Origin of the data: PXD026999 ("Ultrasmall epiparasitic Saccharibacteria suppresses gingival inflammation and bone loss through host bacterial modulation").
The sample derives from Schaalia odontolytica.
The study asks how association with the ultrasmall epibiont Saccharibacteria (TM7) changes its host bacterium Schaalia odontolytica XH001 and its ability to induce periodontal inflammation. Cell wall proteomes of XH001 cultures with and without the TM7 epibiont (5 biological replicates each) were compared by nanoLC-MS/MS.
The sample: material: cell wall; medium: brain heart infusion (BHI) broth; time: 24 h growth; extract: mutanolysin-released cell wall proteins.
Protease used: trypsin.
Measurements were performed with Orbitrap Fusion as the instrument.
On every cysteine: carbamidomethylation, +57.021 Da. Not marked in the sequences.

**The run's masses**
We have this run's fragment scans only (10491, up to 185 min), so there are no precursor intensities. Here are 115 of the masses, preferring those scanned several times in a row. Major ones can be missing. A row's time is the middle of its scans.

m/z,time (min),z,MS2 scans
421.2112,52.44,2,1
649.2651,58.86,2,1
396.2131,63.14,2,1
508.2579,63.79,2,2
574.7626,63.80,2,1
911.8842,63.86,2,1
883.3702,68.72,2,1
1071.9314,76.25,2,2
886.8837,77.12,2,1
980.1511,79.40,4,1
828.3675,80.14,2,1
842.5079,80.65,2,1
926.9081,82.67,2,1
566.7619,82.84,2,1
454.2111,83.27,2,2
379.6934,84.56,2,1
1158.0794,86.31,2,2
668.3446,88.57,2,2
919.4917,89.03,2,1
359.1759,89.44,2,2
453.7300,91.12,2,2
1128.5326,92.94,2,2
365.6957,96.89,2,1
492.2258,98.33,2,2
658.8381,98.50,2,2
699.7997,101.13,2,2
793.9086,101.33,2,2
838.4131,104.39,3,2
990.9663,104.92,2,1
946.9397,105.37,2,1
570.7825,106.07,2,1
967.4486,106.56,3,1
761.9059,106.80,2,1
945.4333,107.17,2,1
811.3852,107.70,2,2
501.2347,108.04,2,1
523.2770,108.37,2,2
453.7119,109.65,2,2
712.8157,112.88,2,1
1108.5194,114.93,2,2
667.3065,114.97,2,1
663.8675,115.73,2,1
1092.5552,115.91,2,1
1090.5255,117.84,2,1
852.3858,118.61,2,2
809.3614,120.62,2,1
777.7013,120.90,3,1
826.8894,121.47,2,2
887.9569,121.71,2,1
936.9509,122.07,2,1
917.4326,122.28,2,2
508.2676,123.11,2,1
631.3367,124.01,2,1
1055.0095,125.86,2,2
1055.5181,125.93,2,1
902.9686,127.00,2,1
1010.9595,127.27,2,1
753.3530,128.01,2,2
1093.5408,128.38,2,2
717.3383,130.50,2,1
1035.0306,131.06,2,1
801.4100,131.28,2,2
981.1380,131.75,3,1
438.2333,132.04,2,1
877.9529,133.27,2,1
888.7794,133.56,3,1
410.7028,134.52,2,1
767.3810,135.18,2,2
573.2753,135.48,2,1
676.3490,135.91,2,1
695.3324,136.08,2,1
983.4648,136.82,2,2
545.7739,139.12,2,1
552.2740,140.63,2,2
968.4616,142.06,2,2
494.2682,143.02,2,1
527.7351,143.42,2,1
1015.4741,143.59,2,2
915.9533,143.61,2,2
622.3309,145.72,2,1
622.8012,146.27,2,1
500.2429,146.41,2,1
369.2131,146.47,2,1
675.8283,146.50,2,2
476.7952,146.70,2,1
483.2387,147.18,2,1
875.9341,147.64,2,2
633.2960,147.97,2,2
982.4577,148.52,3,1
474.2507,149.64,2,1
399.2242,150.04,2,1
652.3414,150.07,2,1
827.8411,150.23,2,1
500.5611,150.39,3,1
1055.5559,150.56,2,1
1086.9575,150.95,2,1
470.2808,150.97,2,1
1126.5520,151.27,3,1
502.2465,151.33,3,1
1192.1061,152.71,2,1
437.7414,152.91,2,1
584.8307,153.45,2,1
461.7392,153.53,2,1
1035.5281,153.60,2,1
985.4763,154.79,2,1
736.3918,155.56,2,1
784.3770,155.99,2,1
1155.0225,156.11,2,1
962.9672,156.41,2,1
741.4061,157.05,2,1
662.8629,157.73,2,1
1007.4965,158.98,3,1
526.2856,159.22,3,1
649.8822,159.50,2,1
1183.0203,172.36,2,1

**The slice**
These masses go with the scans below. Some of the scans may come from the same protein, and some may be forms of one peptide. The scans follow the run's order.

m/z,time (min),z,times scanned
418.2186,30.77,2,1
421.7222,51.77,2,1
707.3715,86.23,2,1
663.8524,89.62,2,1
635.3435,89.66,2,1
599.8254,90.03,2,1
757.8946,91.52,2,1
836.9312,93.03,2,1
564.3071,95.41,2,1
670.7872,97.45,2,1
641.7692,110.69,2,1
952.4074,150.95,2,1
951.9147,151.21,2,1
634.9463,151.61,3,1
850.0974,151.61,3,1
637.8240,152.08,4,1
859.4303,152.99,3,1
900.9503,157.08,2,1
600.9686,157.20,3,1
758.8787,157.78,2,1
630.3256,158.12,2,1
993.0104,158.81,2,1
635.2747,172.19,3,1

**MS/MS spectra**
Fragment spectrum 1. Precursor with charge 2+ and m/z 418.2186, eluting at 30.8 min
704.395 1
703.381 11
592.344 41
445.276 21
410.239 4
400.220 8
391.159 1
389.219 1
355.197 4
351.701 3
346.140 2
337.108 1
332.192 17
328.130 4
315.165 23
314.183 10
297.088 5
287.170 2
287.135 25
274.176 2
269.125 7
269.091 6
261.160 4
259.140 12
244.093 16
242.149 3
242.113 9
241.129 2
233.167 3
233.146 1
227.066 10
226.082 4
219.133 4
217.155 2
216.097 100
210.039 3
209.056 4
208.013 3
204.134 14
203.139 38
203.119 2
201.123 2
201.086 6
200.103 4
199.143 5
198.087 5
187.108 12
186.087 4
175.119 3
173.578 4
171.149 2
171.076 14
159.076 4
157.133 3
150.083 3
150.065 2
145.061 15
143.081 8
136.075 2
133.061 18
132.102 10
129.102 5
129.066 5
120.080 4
Peak annotations: {"204.134": "y2", "332.192": "y3", "445.276": "y4", "592.344": "y5", "244.093": "b2", "391.159": "b3", "129.102": "y1-H2O", "187.108": "y2-NH3", "314.183": "y3-H2O", "315.165": "y3-NH3", "703.381": "y6-NH3", "226.082": "b2-H2O", "227.066": "b2-NH3", "216.097": "a2", "186.087": "int QG", "242.149": "int LQ", "261.160": "int FL", "389.219": "int QFL", "120.080": "Imm-F"}
Peptide call: DQFLQGK
Assignment confidence: 90%

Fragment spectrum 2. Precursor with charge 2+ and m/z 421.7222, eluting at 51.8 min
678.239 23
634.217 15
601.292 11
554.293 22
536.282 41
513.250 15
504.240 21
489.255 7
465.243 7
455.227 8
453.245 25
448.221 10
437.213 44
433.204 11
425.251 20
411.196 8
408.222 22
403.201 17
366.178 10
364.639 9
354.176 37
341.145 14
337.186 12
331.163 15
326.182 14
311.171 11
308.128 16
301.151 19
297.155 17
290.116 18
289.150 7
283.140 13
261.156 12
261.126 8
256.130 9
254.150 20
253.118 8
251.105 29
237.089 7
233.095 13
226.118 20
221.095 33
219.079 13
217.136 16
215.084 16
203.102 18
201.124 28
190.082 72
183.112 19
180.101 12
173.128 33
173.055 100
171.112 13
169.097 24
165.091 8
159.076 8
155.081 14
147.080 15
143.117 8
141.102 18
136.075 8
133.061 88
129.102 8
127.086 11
Peak annotations: {"133.061": "y1", "190.082": "y2", "289.150": "y3", "155.081": "b2", "226.118": "b3", "283.140": "b4", "354.176": "b5", "453.245": "b6", "554.293": "b7", "173.055": "y2-NH3", "536.282": "b7-H2O", "127.086": "a2", "326.182": "a5", "425.251": "a6", "297.155": "int PAGA"}
Peptide call: GPAGAVTVGN
Assignment confidence: 99%

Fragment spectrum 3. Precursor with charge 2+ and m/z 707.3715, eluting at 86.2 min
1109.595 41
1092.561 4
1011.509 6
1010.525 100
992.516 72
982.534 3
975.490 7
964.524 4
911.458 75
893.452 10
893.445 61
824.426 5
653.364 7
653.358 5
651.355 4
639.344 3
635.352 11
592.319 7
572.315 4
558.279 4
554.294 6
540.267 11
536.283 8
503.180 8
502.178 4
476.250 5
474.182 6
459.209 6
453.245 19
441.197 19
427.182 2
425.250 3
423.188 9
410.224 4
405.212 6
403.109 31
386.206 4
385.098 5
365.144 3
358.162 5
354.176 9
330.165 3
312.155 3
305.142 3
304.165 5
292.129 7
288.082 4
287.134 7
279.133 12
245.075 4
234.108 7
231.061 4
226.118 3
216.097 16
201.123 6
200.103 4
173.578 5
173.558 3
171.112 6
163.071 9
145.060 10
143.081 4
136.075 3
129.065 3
Relative to scan 2, this peptide measures about 571.30 Da heavier. Recurring here: scan 2's b3, b5, b6 and b7.
Peak annotations: {"163.071": "y2", "234.108": "y3", "305.142": "y4", "226.118": "b3", "354.176": "b5", "453.245": "b6", "554.294": "b7", "653.364": "b8", "824.426": "b10", "911.458": "b11", "1010.525": "b12", "1109.595": "b13", "145.060": "y2-H2O", "216.097": "y3-H2O", "287.134": "y4-H2O", "386.206": "y5-H2O", "536.283": "b7-H2O", "635.352": "b8-H2O", "893.445": "b11-H2O", "992.516": "b12-H2O", "1092.561": "b13-NH3", "425.250": "a6", "982.534": "a12", "129.065": "int AG", "143.081": "int AA", "171.112": "int AV", "200.103": "int AGA", "201.123": "int VT"}
Peptide call: GPAGAVTVGNSVVAAGS
Assignment confidence: 99%

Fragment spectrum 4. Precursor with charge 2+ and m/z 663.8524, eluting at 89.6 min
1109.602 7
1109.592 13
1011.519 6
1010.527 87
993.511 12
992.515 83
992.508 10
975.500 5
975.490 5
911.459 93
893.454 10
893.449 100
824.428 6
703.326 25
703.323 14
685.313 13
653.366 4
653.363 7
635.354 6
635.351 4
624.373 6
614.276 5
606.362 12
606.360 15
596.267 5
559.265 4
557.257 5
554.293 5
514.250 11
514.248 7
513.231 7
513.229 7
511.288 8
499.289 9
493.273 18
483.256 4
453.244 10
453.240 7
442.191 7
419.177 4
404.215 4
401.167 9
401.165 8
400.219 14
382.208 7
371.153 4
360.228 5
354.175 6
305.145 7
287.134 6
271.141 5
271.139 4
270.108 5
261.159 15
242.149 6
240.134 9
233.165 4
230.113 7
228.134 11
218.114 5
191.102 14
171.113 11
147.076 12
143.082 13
Compared with scan 3, the neutral mass is about 87.04 Da lighter. The peaks in common include that scan's b5, b6, b7, b8, b10, b11, b12 and b13.
Peak annotations: {"147.076": "y2", "218.114": "y3", "354.175": "b5", "453.244": "b6", "554.293": "b7", "653.363": "b8", "824.428": "b10", "911.459": "b11", "1010.527": "b12", "1109.592": "b13", "635.351": "b8-H2O", "893.449": "b11-H2O", "992.515": "b12-H2O", "993.511": "b12-NH3", "143.082": "int AA", "171.113": "int AV", "228.134": "int GAV", "242.149": "int VAA", "271.141": "int VGN", "400.219": "int NSVV"}
Peptide call: GPAGAVTVGNSVVAAG
Assignment confidence: 98%

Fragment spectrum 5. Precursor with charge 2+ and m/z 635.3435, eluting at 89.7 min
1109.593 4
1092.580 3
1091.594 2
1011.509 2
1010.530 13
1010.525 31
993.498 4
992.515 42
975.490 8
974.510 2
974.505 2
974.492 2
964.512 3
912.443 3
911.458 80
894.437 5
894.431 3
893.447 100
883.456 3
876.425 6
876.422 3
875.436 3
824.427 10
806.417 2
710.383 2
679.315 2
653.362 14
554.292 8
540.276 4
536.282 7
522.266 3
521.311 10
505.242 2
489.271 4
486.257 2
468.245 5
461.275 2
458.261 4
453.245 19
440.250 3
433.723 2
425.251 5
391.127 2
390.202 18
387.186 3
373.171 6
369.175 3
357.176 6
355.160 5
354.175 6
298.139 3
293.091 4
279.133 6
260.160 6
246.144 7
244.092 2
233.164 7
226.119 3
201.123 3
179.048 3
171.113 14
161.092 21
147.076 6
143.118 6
Compared with scan 4, the neutral mass is about 57.02 Da lighter. The peaks in common include that scan's b5, b6, b7, b8, b10, b11, b12 and b13. Shifted by that mass: that scan's y3 to 161.092 (y2 here).
Peak annotations: {"161.092": "y2", "260.160": "y3", "226.119": "b3", "354.175": "b5", "453.245": "b6", "554.292": "b7", "653.362": "b8", "710.383": "b9", "824.427": "b10", "911.458": "b11", "1010.525": "b12", "1109.593": "b13", "536.282": "b7-H2O", "806.417": "b10-H2O", "893.447": "b11-H2O", "894.431": "b11-NH3", "992.515": "b12-H2O", "993.498": "b12-NH3", "425.251": "a6", "883.456": "a11", "143.118": "int AV-CO", "171.113": "int AV", "201.123": "int VT"}
Peptide call: GPAGAVTVGNSVVAA
Assignment confidence: 99%

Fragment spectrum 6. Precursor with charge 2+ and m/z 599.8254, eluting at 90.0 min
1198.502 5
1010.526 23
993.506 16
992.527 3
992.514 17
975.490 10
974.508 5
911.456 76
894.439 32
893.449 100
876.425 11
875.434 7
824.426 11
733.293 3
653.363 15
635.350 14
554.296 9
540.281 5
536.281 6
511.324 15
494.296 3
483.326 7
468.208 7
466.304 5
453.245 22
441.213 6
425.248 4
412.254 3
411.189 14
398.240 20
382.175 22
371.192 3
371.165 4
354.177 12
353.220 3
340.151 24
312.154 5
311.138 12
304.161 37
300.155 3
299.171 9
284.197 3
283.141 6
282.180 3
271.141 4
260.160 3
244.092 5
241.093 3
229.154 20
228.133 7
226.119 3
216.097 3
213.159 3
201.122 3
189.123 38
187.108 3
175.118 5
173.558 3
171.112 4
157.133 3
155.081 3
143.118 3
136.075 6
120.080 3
Relative to scan 5, this peptide measures about 71.04 Da lighter. The peaks in common include scan 5's b3, b5, b6, b7, b8, b10, b11 and b12. Shifted by that mass: that scan's y3 to 189.123 (y2 here).
Peak annotations: {"189.123": "y2", "155.081": "b2", "226.119": "b3", "283.141": "b4", "354.177": "b5", "453.245": "b6", "554.296": "b7", "653.363": "b8", "824.426": "b10", "911.456": "b11", "1010.526": "b12", "171.112": "y2-H2O", "536.281": "b7-H2O", "635.350": "b8-H2O", "893.449": "b11-H2O", "894.439": "b11-NH3", "992.514": "b12-H2O", "993.506": "b12-NH3", "425.248": "a6", "187.108": "int SV", "201.122": "int VT", "228.133": "int GAV", "271.141": "int VGN", "299.171": "int AGAV"}
Peptide call: GPAGAVTVGNSVVA
Assignment confidence: 99%

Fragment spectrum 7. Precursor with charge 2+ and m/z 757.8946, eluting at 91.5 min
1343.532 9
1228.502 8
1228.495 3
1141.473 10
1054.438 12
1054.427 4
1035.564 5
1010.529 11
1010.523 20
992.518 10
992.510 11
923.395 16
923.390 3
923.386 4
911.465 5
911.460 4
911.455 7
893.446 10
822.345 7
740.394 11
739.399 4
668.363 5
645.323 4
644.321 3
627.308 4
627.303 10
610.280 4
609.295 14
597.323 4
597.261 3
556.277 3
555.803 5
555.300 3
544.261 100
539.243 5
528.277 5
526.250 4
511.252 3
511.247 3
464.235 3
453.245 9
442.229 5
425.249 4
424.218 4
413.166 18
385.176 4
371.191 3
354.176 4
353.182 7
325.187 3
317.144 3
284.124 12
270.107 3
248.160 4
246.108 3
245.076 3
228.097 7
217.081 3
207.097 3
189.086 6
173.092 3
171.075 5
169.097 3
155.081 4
Against scan 3, this peptide measures about 101.05 Da heavier. Shared peaks include scan 3's b5, b6, b11 and b12.
Peak annotations: {"207.097": "y2", "155.081": "b2", "354.176": "b5", "453.245": "b6", "911.460": "b11", "1010.529": "b12", "189.086": "y2-H2O", "246.108": "y3-H2O", "317.144": "y4-H2O", "893.446": "b11-H2O", "992.518": "b12-H2O", "425.249": "a6"}
Peptide call: GPAGAVTVGNSVVAAGST
Assignment confidence: 90%

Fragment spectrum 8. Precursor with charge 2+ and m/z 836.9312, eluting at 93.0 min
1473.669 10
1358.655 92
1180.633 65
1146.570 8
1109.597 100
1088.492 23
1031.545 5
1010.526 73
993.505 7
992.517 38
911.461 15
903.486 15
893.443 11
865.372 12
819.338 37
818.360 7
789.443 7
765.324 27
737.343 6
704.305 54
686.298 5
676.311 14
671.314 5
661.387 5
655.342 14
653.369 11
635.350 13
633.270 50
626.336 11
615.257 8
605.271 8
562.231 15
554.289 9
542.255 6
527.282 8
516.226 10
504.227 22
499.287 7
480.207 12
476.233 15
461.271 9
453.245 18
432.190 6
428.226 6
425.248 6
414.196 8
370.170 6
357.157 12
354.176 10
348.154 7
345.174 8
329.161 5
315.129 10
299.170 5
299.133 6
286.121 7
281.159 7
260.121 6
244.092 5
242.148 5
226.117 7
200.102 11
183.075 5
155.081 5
Relative to scan 7, this peptide measures about 158.07 Da heavier. Shared peaks include that scan's b2, b5, b6, b11 and b12.
Peak annotations: {"155.081": "b2", "226.117": "b3", "354.176": "b5", "453.245": "b6", "554.289": "b7", "653.369": "b8", "911.461": "b11", "1010.526": "b12", "1109.597": "b13", "1180.633": "b14", "260.121": "y3-H2O", "635.350": "b8-H2O", "893.443": "b11-H2O", "992.517": "b12-H2O", "993.505": "b12-NH3", "425.248": "a6", "200.102": "int AGA", "242.148": "int VAA", "299.170": "int AGAV"}
Peptide call: GPAGAVTVGNSVVAAGSTAS
Assignment confidence: 99%

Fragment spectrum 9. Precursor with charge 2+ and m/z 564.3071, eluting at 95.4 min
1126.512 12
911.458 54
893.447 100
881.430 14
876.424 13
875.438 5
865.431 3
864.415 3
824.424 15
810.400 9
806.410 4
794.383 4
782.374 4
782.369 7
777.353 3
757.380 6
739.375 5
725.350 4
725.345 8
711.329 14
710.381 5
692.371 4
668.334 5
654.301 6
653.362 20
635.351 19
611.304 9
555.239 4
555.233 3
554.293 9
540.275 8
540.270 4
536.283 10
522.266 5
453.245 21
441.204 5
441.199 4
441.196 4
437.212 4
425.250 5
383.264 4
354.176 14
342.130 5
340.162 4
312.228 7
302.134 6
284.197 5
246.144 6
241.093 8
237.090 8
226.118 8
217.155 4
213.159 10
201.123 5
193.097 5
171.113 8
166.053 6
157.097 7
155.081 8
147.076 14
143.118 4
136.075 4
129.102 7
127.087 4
Compared with scan 6, the neutral mass is about 71.04 Da lighter. The peaks in common include scan 6's b2, b3, b5, b6, b7, b8, b10 and b11.
Peak annotations: {"217.155": "y2", "155.081": "b2", "226.118": "b3", "354.176": "b5", "453.245": "b6", "554.293": "b7", "653.362": "b8", "710.381": "b9", "824.424": "b10", "911.458": "b11", "536.283": "b7-H2O", "635.351": "b8-H2O", "692.371": "b9-H2O", "806.410": "b10-H2O", "893.447": "b11-H2O", "127.087": "a2", "425.250": "a6", "129.102": "int VG-CO", "143.118": "int AV-CO", "157.097": "int VG", "171.113": "int AV", "201.123": "int VT"}
Peptide call: GPAGAVTVGNSVV
Assignment confidence: 98%

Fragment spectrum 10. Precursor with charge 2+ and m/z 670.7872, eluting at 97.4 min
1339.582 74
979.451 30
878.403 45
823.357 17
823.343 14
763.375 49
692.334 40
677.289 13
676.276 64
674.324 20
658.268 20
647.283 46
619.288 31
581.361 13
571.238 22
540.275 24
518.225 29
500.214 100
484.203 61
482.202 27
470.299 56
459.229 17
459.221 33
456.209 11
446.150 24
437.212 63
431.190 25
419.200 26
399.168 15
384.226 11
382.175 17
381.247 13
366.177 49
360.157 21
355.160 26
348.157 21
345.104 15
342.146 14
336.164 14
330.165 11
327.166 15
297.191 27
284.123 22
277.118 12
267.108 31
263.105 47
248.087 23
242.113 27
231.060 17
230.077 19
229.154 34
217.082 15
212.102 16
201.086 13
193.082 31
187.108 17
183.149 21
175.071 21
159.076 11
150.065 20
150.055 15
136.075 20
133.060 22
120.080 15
Peak annotations: {"133.060": "y1", "248.087": "y2", "267.108": "b2", "366.177": "b3", "437.212": "b4", "692.334": "b7", "763.375": "b8", "878.403": "b9", "979.451": "b10", "230.077": "y2-H2O", "231.060": "y2-NH3", "345.104": "y3-NH3", "446.150": "y4-NH3", "419.200": "b4-H2O", "674.324": "b7-H2O", "327.166": "int APSA"}
Peptide call: EHVAPSAADTNDN
Assignment confidence: 99%

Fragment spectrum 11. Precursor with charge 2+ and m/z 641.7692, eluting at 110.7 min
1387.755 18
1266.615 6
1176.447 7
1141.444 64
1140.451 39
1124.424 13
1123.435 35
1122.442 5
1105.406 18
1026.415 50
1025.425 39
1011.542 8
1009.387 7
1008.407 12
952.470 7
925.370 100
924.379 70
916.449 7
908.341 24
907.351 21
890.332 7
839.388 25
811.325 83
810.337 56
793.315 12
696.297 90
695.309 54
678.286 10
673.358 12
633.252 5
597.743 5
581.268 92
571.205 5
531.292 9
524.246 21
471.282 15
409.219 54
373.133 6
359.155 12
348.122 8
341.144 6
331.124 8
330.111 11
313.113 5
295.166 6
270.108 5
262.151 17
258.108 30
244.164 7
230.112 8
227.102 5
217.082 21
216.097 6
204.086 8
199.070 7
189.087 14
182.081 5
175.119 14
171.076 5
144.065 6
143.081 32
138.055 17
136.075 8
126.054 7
Peak annotations: {"175.119": "y1", "262.151": "y2", "409.219": "y3", "524.246": "y4", "581.268": "y5", "695.309": "y6", "810.337": "y7", "924.379": "y8", "1025.425": "y9", "1140.451": "y10", "143.081": "b2", "258.108": "b3", "359.155": "b4", "678.286": "y6-NH3", "793.315": "y7-NH3", "907.351": "y8-NH3", "1008.407": "y9-NH3", "1122.442": "y10-H2O", "1123.435": "y10-NH3", "341.144": "b4-H2O", "230.112": "a3", "633.252": "p-NH3 2+", "189.087": "int DT-CO", "199.070": "int DT-H2O", "216.097": "int TN", "217.082": "int DT", "313.113": "int DTN-H2O", "331.124": "int DTN"}
Peptide call: AADTNDNGDFSR
Assignment confidence: 99%

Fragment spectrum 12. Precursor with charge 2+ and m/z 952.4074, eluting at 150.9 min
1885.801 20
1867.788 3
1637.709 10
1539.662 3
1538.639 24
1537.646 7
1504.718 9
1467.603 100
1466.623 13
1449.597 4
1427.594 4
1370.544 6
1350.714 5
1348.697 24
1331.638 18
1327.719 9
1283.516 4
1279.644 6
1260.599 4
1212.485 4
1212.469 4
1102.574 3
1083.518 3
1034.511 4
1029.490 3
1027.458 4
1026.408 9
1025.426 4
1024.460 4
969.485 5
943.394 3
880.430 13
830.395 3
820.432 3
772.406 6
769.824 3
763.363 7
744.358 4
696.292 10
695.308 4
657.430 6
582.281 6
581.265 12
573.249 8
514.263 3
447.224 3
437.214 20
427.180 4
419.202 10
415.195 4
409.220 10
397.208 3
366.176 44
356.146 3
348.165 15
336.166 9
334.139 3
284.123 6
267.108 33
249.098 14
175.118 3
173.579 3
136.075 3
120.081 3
Against scan 10, this peptide measures about 563.24 Da heavier. Recurring here: that scan's b2, b3, b4 and b8. Shifted by that mass: that scan's y1 to 696.292 (y6 here).
Peak annotations: {"175.118": "y1", "409.220": "y3", "581.265": "y5", "696.292": "y6", "1026.408": "y9", "1212.469": "y11", "1283.516": "y12", "1370.544": "y13", "1467.603": "y14", "1538.639": "y15", "769.824": "y15 2+", "1637.709": "y16", "267.108": "b2", "366.176": "b3", "437.214": "b4", "763.363": "b8", "1449.597": "y14-H2O", "249.098": "b2-H2O", "348.165": "b3-H2O", "419.202": "b4-H2O", "943.394": "p-H2O 2+", "120.081": "Imm-F"}
Peptide call: EHVAPSAADTNDN(+0.98)GDFSR
Assignment confidence: 99%

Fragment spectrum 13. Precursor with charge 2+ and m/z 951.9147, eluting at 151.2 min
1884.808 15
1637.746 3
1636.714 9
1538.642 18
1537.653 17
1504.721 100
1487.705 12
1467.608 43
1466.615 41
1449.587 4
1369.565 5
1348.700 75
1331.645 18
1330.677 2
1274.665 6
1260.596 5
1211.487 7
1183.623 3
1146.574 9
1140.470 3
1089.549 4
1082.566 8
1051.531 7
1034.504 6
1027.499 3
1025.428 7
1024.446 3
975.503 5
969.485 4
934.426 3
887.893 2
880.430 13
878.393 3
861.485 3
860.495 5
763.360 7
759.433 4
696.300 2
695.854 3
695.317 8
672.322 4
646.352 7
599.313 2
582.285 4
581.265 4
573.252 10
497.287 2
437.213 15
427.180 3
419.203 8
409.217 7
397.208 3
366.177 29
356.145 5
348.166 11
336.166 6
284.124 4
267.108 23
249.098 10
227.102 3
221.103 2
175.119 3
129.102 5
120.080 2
Relative to scan 12, this peptide measures about 0.99 Da lighter. The peaks in common include that scan's b2, b3, b4, b8, y1, y3 and y5. Moved by the same mass: scan 12's y6 to 695.317, y9 to 1025.428, y11 to 1211.487, y13 to 1369.565, y14 to 1466.615.
Peak annotations: {"175.119": "y1", "409.217": "y3", "581.265": "y5", "695.317": "y6", "1025.428": "y9", "1140.470": "y10", "1211.487": "y11", "1369.565": "y13", "1466.615": "y14", "1537.653": "y15", "1636.714": "y16", "267.108": "b2", "366.177": "b3", "437.213": "b4", "763.360": "b8", "878.393": "b9", "1449.587": "y14-NH3", "249.098": "b2-H2O", "348.166": "b3-H2O", "419.203": "b4-H2O", "120.080": "Imm-F", "1467.608": "y14 isotope"}
Peptide call: EHVAPSAADTNDNGDFSR
Assignment confidence: 99%

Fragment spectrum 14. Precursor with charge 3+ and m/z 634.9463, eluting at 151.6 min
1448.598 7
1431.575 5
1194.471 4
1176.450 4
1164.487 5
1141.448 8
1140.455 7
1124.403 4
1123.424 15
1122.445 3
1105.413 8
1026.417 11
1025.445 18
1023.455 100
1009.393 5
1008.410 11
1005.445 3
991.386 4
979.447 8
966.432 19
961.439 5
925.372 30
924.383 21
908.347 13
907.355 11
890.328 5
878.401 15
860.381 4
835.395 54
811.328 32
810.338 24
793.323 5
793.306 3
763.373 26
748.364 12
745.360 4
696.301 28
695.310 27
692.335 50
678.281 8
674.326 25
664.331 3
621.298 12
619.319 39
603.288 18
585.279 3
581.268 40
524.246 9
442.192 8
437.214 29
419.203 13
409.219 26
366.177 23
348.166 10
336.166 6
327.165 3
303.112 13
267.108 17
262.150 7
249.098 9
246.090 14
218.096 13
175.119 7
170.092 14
The same neutral mass as scan 13, at another charge and at about the same time. Shared peaks include that scan's b4, b8, b9, y1, y3, y5, y6 and y10.
Peak annotations: {"175.119": "y1", "262.150": "y2", "409.219": "y3", "524.246": "y4", "581.268": "y5", "695.310": "y6", "810.338": "y7", "924.383": "y8", "1140.455": "y10", "267.108": "b2", "366.177": "b3", "437.214": "b4", "621.298": "b6", "692.335": "b7", "763.373": "b8", "878.401": "b9", "979.447": "b10", "678.281": "y6-NH3", "793.306": "y7-NH3", "907.355": "y8-NH3", "1008.410": "y9-NH3", "1122.445": "y10-H2O", "1123.424": "y10-NH3", "1194.471": "y11-NH3", "1448.598": "y14-H2O", "249.098": "b2-H2O", "419.203": "b4-H2O", "603.288": "b6-H2O", "674.326": "b7-H2O", "745.360": "b8-H2O", "961.439": "b10-H2O", "327.165": "int APSA", "442.192": "int PSAAD"}
Peptide call: EHVAPSAADTNDNGDFSR
Assignment confidence: 99%

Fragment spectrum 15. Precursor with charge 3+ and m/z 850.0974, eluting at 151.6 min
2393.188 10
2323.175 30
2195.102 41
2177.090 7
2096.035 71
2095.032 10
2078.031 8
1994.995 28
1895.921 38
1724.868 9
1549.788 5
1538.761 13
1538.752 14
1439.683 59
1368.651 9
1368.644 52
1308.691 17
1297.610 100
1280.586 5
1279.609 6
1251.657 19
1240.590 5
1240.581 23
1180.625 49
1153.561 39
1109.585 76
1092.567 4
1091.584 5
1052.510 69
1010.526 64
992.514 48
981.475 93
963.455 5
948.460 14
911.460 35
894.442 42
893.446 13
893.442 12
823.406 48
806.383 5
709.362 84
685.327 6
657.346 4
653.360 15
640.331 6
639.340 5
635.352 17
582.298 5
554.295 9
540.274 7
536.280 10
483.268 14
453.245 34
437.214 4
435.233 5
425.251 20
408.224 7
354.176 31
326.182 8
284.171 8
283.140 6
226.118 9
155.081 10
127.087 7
Against scan 8, the neutral mass is about 875.42 Da heavier. Recurring here: scan 8's b5, b6, b7, b8, b11, b12, b13 and b14.
Peak annotations: {"284.171": "y2", "483.268": "y4", "709.362": "y6", "823.406": "y7", "894.442": "y8", "981.475": "y9", "1052.510": "y10", "1153.561": "y11", "1240.590": "y12", "1297.610": "y13", "1368.651": "y14", "1439.683": "y15", "1538.752": "y16", "1724.868": "y18", "1895.921": "y20", "948.460": "y20 2+", "1994.995": "y21", "2096.035": "y22", "2195.102": "y23", "2323.175": "y25", "155.081": "b2", "226.118": "b3", "283.140": "b4", "354.176": "b5", "453.245": "b6", "554.295": "b7", "653.360": "b8", "911.460": "b11", "1010.526": "b12", "1109.585": "b13", "1180.625": "b14", "1251.657": "b15", "1308.691": "b16", "806.383": "y7-NH3", "963.455": "y9-H2O", "1279.609": "y13-H2O", "1280.586": "y13-NH3", "2078.031": "y22-H2O", "2177.090": "y23-H2O", "435.233": "b6-H2O", "536.280": "b7-H2O", "635.352": "b8-H2O", "893.446": "b11-H2O", "992.514": "b12-H2O", "1091.584": "b13-H2O", "1092.567": "b13-NH3", "1549.788": "b19-H2O", "127.087": "a2", "326.182": "a5", "425.251": "a6"}
Peptide call: GPAGAVTVGNSVVAAGSTASANPEAQHK
Assignment confidence: 90%
Not ruled out: PGAGAVTVGNSVVAAGSTASANPEAQHK 10%

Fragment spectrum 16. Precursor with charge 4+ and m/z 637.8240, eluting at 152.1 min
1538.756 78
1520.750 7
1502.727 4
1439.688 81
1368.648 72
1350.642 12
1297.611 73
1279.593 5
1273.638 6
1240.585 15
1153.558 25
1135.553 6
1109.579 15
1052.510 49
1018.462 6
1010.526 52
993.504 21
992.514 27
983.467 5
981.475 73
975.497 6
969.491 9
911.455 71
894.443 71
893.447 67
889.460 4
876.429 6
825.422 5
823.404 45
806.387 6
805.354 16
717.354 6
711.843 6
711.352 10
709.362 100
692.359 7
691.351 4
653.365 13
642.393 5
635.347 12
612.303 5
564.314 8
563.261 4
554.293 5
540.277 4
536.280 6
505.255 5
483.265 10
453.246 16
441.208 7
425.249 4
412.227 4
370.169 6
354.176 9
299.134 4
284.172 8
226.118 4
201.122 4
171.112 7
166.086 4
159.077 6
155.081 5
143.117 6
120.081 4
Same neutral mass as scan 15, at another charge and at about the same time. The peaks in common include that scan's y9, y10, y11, y12, y13, y14, y15 and y16.
Peak annotations: {"284.172": "y2", "412.227": "y3", "483.265": "y4", "612.303": "y5", "709.362": "y6", "823.404": "y7", "894.443": "y8", "981.475": "y9", "1052.510": "y10", "1153.558": "y11", "1240.585": "y12", "1297.611": "y13", "1368.648": "y14", "1439.688": "y15", "1538.756": "y16", "155.081": "b2", "226.118": "b3", "354.176": "b5", "453.246": "b6", "554.293": "b7", "653.365": "b8", "911.455": "b11", "1010.526": "b12", "1109.579": "b13", "691.351": "y6-H2O", "806.387": "y7-NH3", "876.429": "y8-H2O", "1135.553": "y11-H2O", "1279.593": "y13-H2O", "1350.642": "y14-H2O", "711.843": "y15-NH3 2+", "1520.750": "y16-H2O", "536.280": "b7-H2O", "635.347": "b8-H2O", "893.447": "b11-H2O", "992.514": "b12-H2O", "993.504": "b12-NH3", "425.249": "a6", "143.117": "int AV-CO", "159.077": "int AS", "171.112": "int AV", "201.122": "int VT", "370.169": "int SANP", "563.261": "int PEAQH"}
Peptide call: GPAGAVTVGNSVVAAGSTASANPEAQHK
Assignment confidence: 90%
Not ruled out: PGAGAVTVGNSVVAAGSTASANPEAQHK 10%

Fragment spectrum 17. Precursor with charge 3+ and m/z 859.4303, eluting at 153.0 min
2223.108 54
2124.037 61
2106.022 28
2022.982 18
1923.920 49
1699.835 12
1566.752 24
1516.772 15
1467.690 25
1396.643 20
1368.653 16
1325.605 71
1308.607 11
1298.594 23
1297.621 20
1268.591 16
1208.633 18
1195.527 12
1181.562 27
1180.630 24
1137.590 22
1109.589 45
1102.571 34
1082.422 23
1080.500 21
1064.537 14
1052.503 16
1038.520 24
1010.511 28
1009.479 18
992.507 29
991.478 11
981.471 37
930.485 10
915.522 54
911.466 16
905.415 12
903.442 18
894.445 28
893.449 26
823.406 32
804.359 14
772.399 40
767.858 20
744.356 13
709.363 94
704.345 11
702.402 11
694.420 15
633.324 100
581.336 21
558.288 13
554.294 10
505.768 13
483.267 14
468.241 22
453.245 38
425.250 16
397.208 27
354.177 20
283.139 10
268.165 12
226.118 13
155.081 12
Relative to scan 15, the neutral mass is about 28.00 Da heavier. The peaks in common include that scan's b13, b14, y4, y6, y7, y8, y9 and y10. Moved by the same mass: scan 15's y11 to 1181.562, y12 to 1268.591, y13 to 1325.605, y14 to 1396.643, y15 to 1467.690.
Peak annotations: {"483.267": "y4", "709.363": "y6", "823.406": "y7", "894.445": "y8", "981.471": "y9", "1052.503": "y10", "1181.562": "y11", "1268.591": "y12", "1325.605": "y13", "1396.643": "y14", "1467.690": "y15", "1566.752": "y16", "1923.920": "y20", "2022.982": "y21", "2124.037": "y22", "2223.108": "y23", "155.081": "b2", "226.118": "b3", "283.139": "b4", "354.177": "b5", "453.245": "b6", "554.294": "b7", "911.466": "b11", "1109.589": "b13", "1180.630": "b14", "2106.022": "y22-H2O", "893.449": "b11-H2O", "992.507": "b12-H2O", "425.250": "a6"}
Peptide call: GPAGAVTVGNSVVAAGST(+27.99)ASANPEAQHK
Assignment confidence: 80%
Not ruled out: GPAGAVTVGNSVVAAGSTAS(+27.99)ANPEAQHK 5%

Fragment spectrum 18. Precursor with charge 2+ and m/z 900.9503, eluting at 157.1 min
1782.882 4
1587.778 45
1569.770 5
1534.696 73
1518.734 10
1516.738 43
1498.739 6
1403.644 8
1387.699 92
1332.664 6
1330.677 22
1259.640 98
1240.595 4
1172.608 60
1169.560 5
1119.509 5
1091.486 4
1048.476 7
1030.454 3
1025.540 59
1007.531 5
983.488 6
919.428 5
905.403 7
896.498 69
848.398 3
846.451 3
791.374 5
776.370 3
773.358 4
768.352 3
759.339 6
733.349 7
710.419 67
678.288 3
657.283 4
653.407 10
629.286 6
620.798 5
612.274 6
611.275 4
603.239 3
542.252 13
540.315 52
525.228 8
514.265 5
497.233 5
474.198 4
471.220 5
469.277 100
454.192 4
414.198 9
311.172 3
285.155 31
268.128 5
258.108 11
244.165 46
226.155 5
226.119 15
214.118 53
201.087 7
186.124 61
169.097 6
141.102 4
Peak annotations: {"244.165": "y2", "469.277": "y4", "540.315": "y5", "710.419": "y7", "896.498": "y8", "1025.540": "y9", "1172.608": "y10", "1259.640": "y11", "1330.677": "y12", "1387.699": "y13", "1516.738": "y14", "1587.778": "y15", "214.118": "b2", "285.155": "b3", "414.198": "b4", "471.220": "b5", "542.252": "b6", "629.286": "b7", "905.403": "b9", "1091.486": "b10", "226.155": "y2-H2O", "1007.531": "y9-H2O", "1498.739": "y14-H2O", "1569.770": "y15-H2O", "268.128": "b3-NH3", "454.192": "b5-NH3", "525.228": "b6-NH3", "611.275": "b7-H2O", "186.124": "a2", "514.265": "a6", "141.102": "int AP-CO", "169.097": "int AP", "201.087": "int AE", "226.119": "int PQ", "258.108": "int AEG"}
Peptide call: NVAEGASFEWGLAPQPK
Assignment confidence: 99%

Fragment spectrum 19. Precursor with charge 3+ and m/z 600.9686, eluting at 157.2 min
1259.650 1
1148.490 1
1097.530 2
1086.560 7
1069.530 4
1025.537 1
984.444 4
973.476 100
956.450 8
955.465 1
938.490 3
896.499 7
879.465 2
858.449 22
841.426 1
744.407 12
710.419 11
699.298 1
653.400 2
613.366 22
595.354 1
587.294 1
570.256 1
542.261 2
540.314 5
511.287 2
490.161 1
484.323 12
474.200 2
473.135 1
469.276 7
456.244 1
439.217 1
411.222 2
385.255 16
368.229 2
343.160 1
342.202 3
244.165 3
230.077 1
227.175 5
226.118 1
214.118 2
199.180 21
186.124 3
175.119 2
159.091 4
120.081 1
The same neutral mass as scan 18, at another charge and at about the same time. Recurring here: scan 18's b6, y2, y4, y5, y7, y8, y9 and y11.
Peak annotations: {"244.165": "y2", "469.276": "y4", "540.314": "y5", "653.400": "y6", "710.419": "y7", "896.499": "y8", "1025.537": "y9", "1259.650": "y11", "214.118": "b2", "542.261": "b6", "1148.490": "b11", "879.465": "y8-NH3", "186.124": "a2", "120.081": "Imm-F", "159.091": "Imm-W"}
Peptide call: NVAEGASFEWGLAPQPK
Assignment confidence: 99%

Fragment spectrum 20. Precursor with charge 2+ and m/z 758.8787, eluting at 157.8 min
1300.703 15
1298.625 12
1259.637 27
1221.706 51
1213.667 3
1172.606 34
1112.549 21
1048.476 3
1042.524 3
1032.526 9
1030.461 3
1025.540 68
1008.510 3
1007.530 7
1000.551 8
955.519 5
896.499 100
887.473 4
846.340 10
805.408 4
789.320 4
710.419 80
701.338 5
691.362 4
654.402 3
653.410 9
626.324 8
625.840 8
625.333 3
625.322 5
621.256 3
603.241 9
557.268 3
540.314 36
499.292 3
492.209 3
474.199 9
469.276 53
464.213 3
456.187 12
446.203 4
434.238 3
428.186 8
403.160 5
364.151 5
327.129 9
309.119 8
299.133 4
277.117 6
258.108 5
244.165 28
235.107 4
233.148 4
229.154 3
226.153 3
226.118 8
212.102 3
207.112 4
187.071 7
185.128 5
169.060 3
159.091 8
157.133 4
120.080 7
Compared with scan 19, this peptide measures about 284.14 Da lighter. The peaks in common include scan 19's y2, y4, y5, y7, y8, y9 and y11.
Peak annotations: {"244.165": "y2", "469.276": "y4", "540.314": "y5", "710.419": "y7", "896.499": "y8", "1025.540": "y9", "1172.606": "y10", "1259.637": "y11", "187.071": "b2", "258.108": "b3", "492.209": "b5", "621.256": "b6", "1048.476": "b10", "226.153": "y2-H2O", "1007.530": "y9-H2O", "1008.510": "y9-NH3", "169.060": "b2-H2O", "327.129": "b4-H2O", "474.199": "b5-H2O", "603.241": "b6-H2O", "789.320": "b7-H2O", "846.340": "b8-H2O", "1030.461": "b10-H2O", "464.213": "a5", "157.133": "int LA-CO", "185.128": "int LA", "207.112": "int SF-CO", "226.118": "int PQ", "235.107": "int SF", "277.117": "int FE", "364.151": "int SFE", "120.080": "Imm-F", "159.091": "Imm-W"}
Peptide call: EGASFEWGLAPQPK
Assignment confidence: 99%

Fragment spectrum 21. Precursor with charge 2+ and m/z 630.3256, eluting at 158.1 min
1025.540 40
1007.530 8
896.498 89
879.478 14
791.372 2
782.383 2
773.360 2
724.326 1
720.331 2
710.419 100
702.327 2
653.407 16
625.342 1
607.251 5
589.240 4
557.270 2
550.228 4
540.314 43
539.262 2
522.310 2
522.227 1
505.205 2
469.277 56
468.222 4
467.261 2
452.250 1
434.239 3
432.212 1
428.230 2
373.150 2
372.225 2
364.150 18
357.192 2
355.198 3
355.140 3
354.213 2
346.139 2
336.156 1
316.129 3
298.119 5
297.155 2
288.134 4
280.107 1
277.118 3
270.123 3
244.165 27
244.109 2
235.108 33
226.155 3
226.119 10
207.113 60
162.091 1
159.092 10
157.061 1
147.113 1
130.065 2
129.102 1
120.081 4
Compared with scan 20, the neutral mass is about 257.11 Da lighter. The peaks in common include that scan's y2, y4, y5, y7, y8 and y9. Shifted by that mass: scan 20's b5 to 235.108 (b2 here), b6 to 364.150 (b3 here), b10 to 791.372 (b7 here).
Peak annotations: {"147.113": "y1", "244.165": "y2", "372.225": "y3", "469.277": "y4", "540.314": "y5", "710.419": "y7", "896.498": "y8", "1025.540": "y9", "235.108": "b2", "364.150": "b3", "550.228": "b4", "607.251": "b5", "720.331": "b6", "791.372": "b7", "129.102": "y1-H2O", "226.155": "y2-H2O", "354.213": "y3-H2O", "355.198": "y3-NH3", "452.250": "y4-NH3", "879.478": "y8-NH3", "1007.530": "y9-H2O", "346.139": "b3-H2O", "589.240": "b5-H2O", "702.327": "b6-H2O", "773.360": "b7-H2O", "207.113": "a2", "336.156": "a3", "226.119": "int PQ", "244.109": "int WG", "277.118": "int FE", "288.134": "int EW-CO", "297.155": "int APQ", "298.119": "int EW-H2O", "316.129": "int EW", "355.140": "int EWG-H2O", "357.192": "int WGL", "373.150": "int EWG", "428.230": "int WGLA", "120.081": "Imm-F", "159.092": "Imm-W"}
Peptide call: SFEWGLAPQPK
Assignment confidence: 99%

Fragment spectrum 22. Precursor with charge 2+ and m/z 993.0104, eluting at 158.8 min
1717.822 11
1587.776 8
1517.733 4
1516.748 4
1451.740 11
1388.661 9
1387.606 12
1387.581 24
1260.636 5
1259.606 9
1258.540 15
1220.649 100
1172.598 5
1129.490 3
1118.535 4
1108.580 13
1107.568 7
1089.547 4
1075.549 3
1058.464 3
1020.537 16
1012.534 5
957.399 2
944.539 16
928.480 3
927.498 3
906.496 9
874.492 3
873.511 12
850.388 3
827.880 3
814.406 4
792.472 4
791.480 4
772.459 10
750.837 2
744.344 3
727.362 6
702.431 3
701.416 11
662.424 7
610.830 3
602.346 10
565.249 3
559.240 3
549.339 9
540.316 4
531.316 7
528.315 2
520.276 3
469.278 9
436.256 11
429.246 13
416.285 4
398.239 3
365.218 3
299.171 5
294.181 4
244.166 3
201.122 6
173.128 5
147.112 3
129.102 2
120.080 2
Compared with scan 18, the neutral mass is about 184.12 Da heavier. Recurring here: that scan's y2, y5, y10 and y15. Shifted by that mass: scan 18's b2 to 398.239 (b4 here), b3 to 469.278 (b5 here).
Peak annotations: {"147.112": "y1", "244.166": "y2", "540.316": "y5", "1172.598": "y10", "1587.776": "y15", "299.171": "b3", "398.239": "b4", "469.278": "b5", "1516.748": "b15", "129.102": "y1-H2O", "120.080": "Imm-F"}
Peptide call: LANVAEGASFEWGLAPQPK
Assignment confidence: 90%

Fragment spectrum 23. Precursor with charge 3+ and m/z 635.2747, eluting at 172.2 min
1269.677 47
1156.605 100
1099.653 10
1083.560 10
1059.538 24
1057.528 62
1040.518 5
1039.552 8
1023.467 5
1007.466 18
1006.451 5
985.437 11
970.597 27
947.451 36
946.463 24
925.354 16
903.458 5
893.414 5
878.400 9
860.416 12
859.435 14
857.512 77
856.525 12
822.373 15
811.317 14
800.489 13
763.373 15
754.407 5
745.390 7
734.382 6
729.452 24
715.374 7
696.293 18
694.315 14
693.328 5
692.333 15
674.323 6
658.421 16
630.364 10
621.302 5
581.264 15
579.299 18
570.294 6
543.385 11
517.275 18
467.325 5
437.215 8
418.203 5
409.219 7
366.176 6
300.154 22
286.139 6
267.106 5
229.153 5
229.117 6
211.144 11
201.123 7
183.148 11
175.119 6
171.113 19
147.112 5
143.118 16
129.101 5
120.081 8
Same neutral mass as scan 12, at another charge, but 21 min later. The peaks in common include that scan's b2, b3, b4, b8, y1, y3, y5 and y6.
Peak annotations: {"175.119": "y1", "409.219": "y3", "581.264": "y5", "696.293": "y6", "811.317": "y7", "925.354": "y8", "267.106": "b2", "366.176": "b3", "437.215": "b4", "621.302": "b6", "692.333": "b7", "763.373": "b8", "878.400": "b9", "674.323": "b7-H2O", "120.081": "Imm-F"}
Peptide call: EHVAPSAADTNDN(+0.98)GDFSR
Assignment confidence: 99%

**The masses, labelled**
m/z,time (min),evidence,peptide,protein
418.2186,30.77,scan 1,DQFLQGK,Extracellular solute-binding protein (A0A857A5Y4)
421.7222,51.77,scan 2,GPAGAVTVGN,Extracellular solute-binding protein (A0A857A5Y4)
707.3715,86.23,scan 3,GPAGAVTVGNSVVAAGS,Extracellular solute-binding protein (A0A857A5Y4)
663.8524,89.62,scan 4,GPAGAVTVGNSVVAAG,Extracellular solute-binding protein (A0A857A5Y4)
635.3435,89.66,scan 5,GPAGAVTVGNSVVAA,Extracellular solute-binding protein (A0A857A5Y4)
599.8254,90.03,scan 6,GPAGAVTVGNSVVA,Extracellular solute-binding protein (A0A857A5Y4)
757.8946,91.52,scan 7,GPAGAVTVGNSVVAAGST,Extracellular solute-binding protein (A0A857A5Y4)
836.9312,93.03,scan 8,GPAGAVTVGNSVVAAGSTAS,Extracellular solute-binding protein (A0A857A5Y4)
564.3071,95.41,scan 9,GPAGAVTVGNSVV,Extracellular solute-binding protein (A0A857A5Y4)
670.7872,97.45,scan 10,EHVAPSAADTNDN,Extracellular solute-binding protein (A0A857A5Y4)
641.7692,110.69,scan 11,AADTNDNGDFSR,Extracellular solute-binding protein (A0A857A5Y4)
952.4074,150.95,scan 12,EHVAPSAADTNDN(+0.98)GDFSR,Extracellular solute-binding protein (A0A857A5Y4)
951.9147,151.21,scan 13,EHVAPSAADTNDNGDFSR,Extracellular solute-binding protein (A0A857A5Y4)
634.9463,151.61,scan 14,EHVAPSAADTNDNGDFSR,Extracellular solute-binding protein (A0A857A5Y4)
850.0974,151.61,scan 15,GPAGAVTVGNSVVAAGSTASANPEAQHK,Extracellular solute-binding protein (A0A857A5Y4)
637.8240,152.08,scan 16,GPAGAVTVGNSVVAAGSTASANPEAQHK,Extracellular solute-binding protein (A0A857A5Y4)
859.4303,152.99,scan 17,GPAGAVTVGNSVVAAGST(+27.99)ASANPEAQHK (site uncertain),Extracellular solute-binding protein (A0A857A5Y4)
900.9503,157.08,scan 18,NVAEGASFEWGLAPQPK,Extracellular solute-binding protein (A0A857A5Y4)
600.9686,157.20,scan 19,NVAEGASFEWGLAPQPK,Extracellular solute-binding protein (A0A857A5Y4)
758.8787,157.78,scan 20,EGASFEWGLAPQPK,Extracellular solute-binding protein (A0A857A5Y4)
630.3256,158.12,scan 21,SFEWGLAPQPK,Extracellular solute-binding protein (A0A857A5Y4)
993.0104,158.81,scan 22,LANVAEGASFEWGLAPQPK,Extracellular solute-binding protein (A0A857A5Y4)
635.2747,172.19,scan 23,EHVAPSAADTNDN(+0.98)GDFSR,Extracellular solute-binding protein (A0A857A5Y4)

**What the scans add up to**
- Scans 1, 2, 3, 4, 5, 6, 7, 8, 9, 10, 11, 12, 13, 14, 15, 16, 17, 18, 19, 20, 21, 22 and 23: 17 peptides of Extracellular solute-binding protein (FOC40_02760, A0A857A5Y4). These scans cover residues 260-284 and 295-341 of its 440 residues.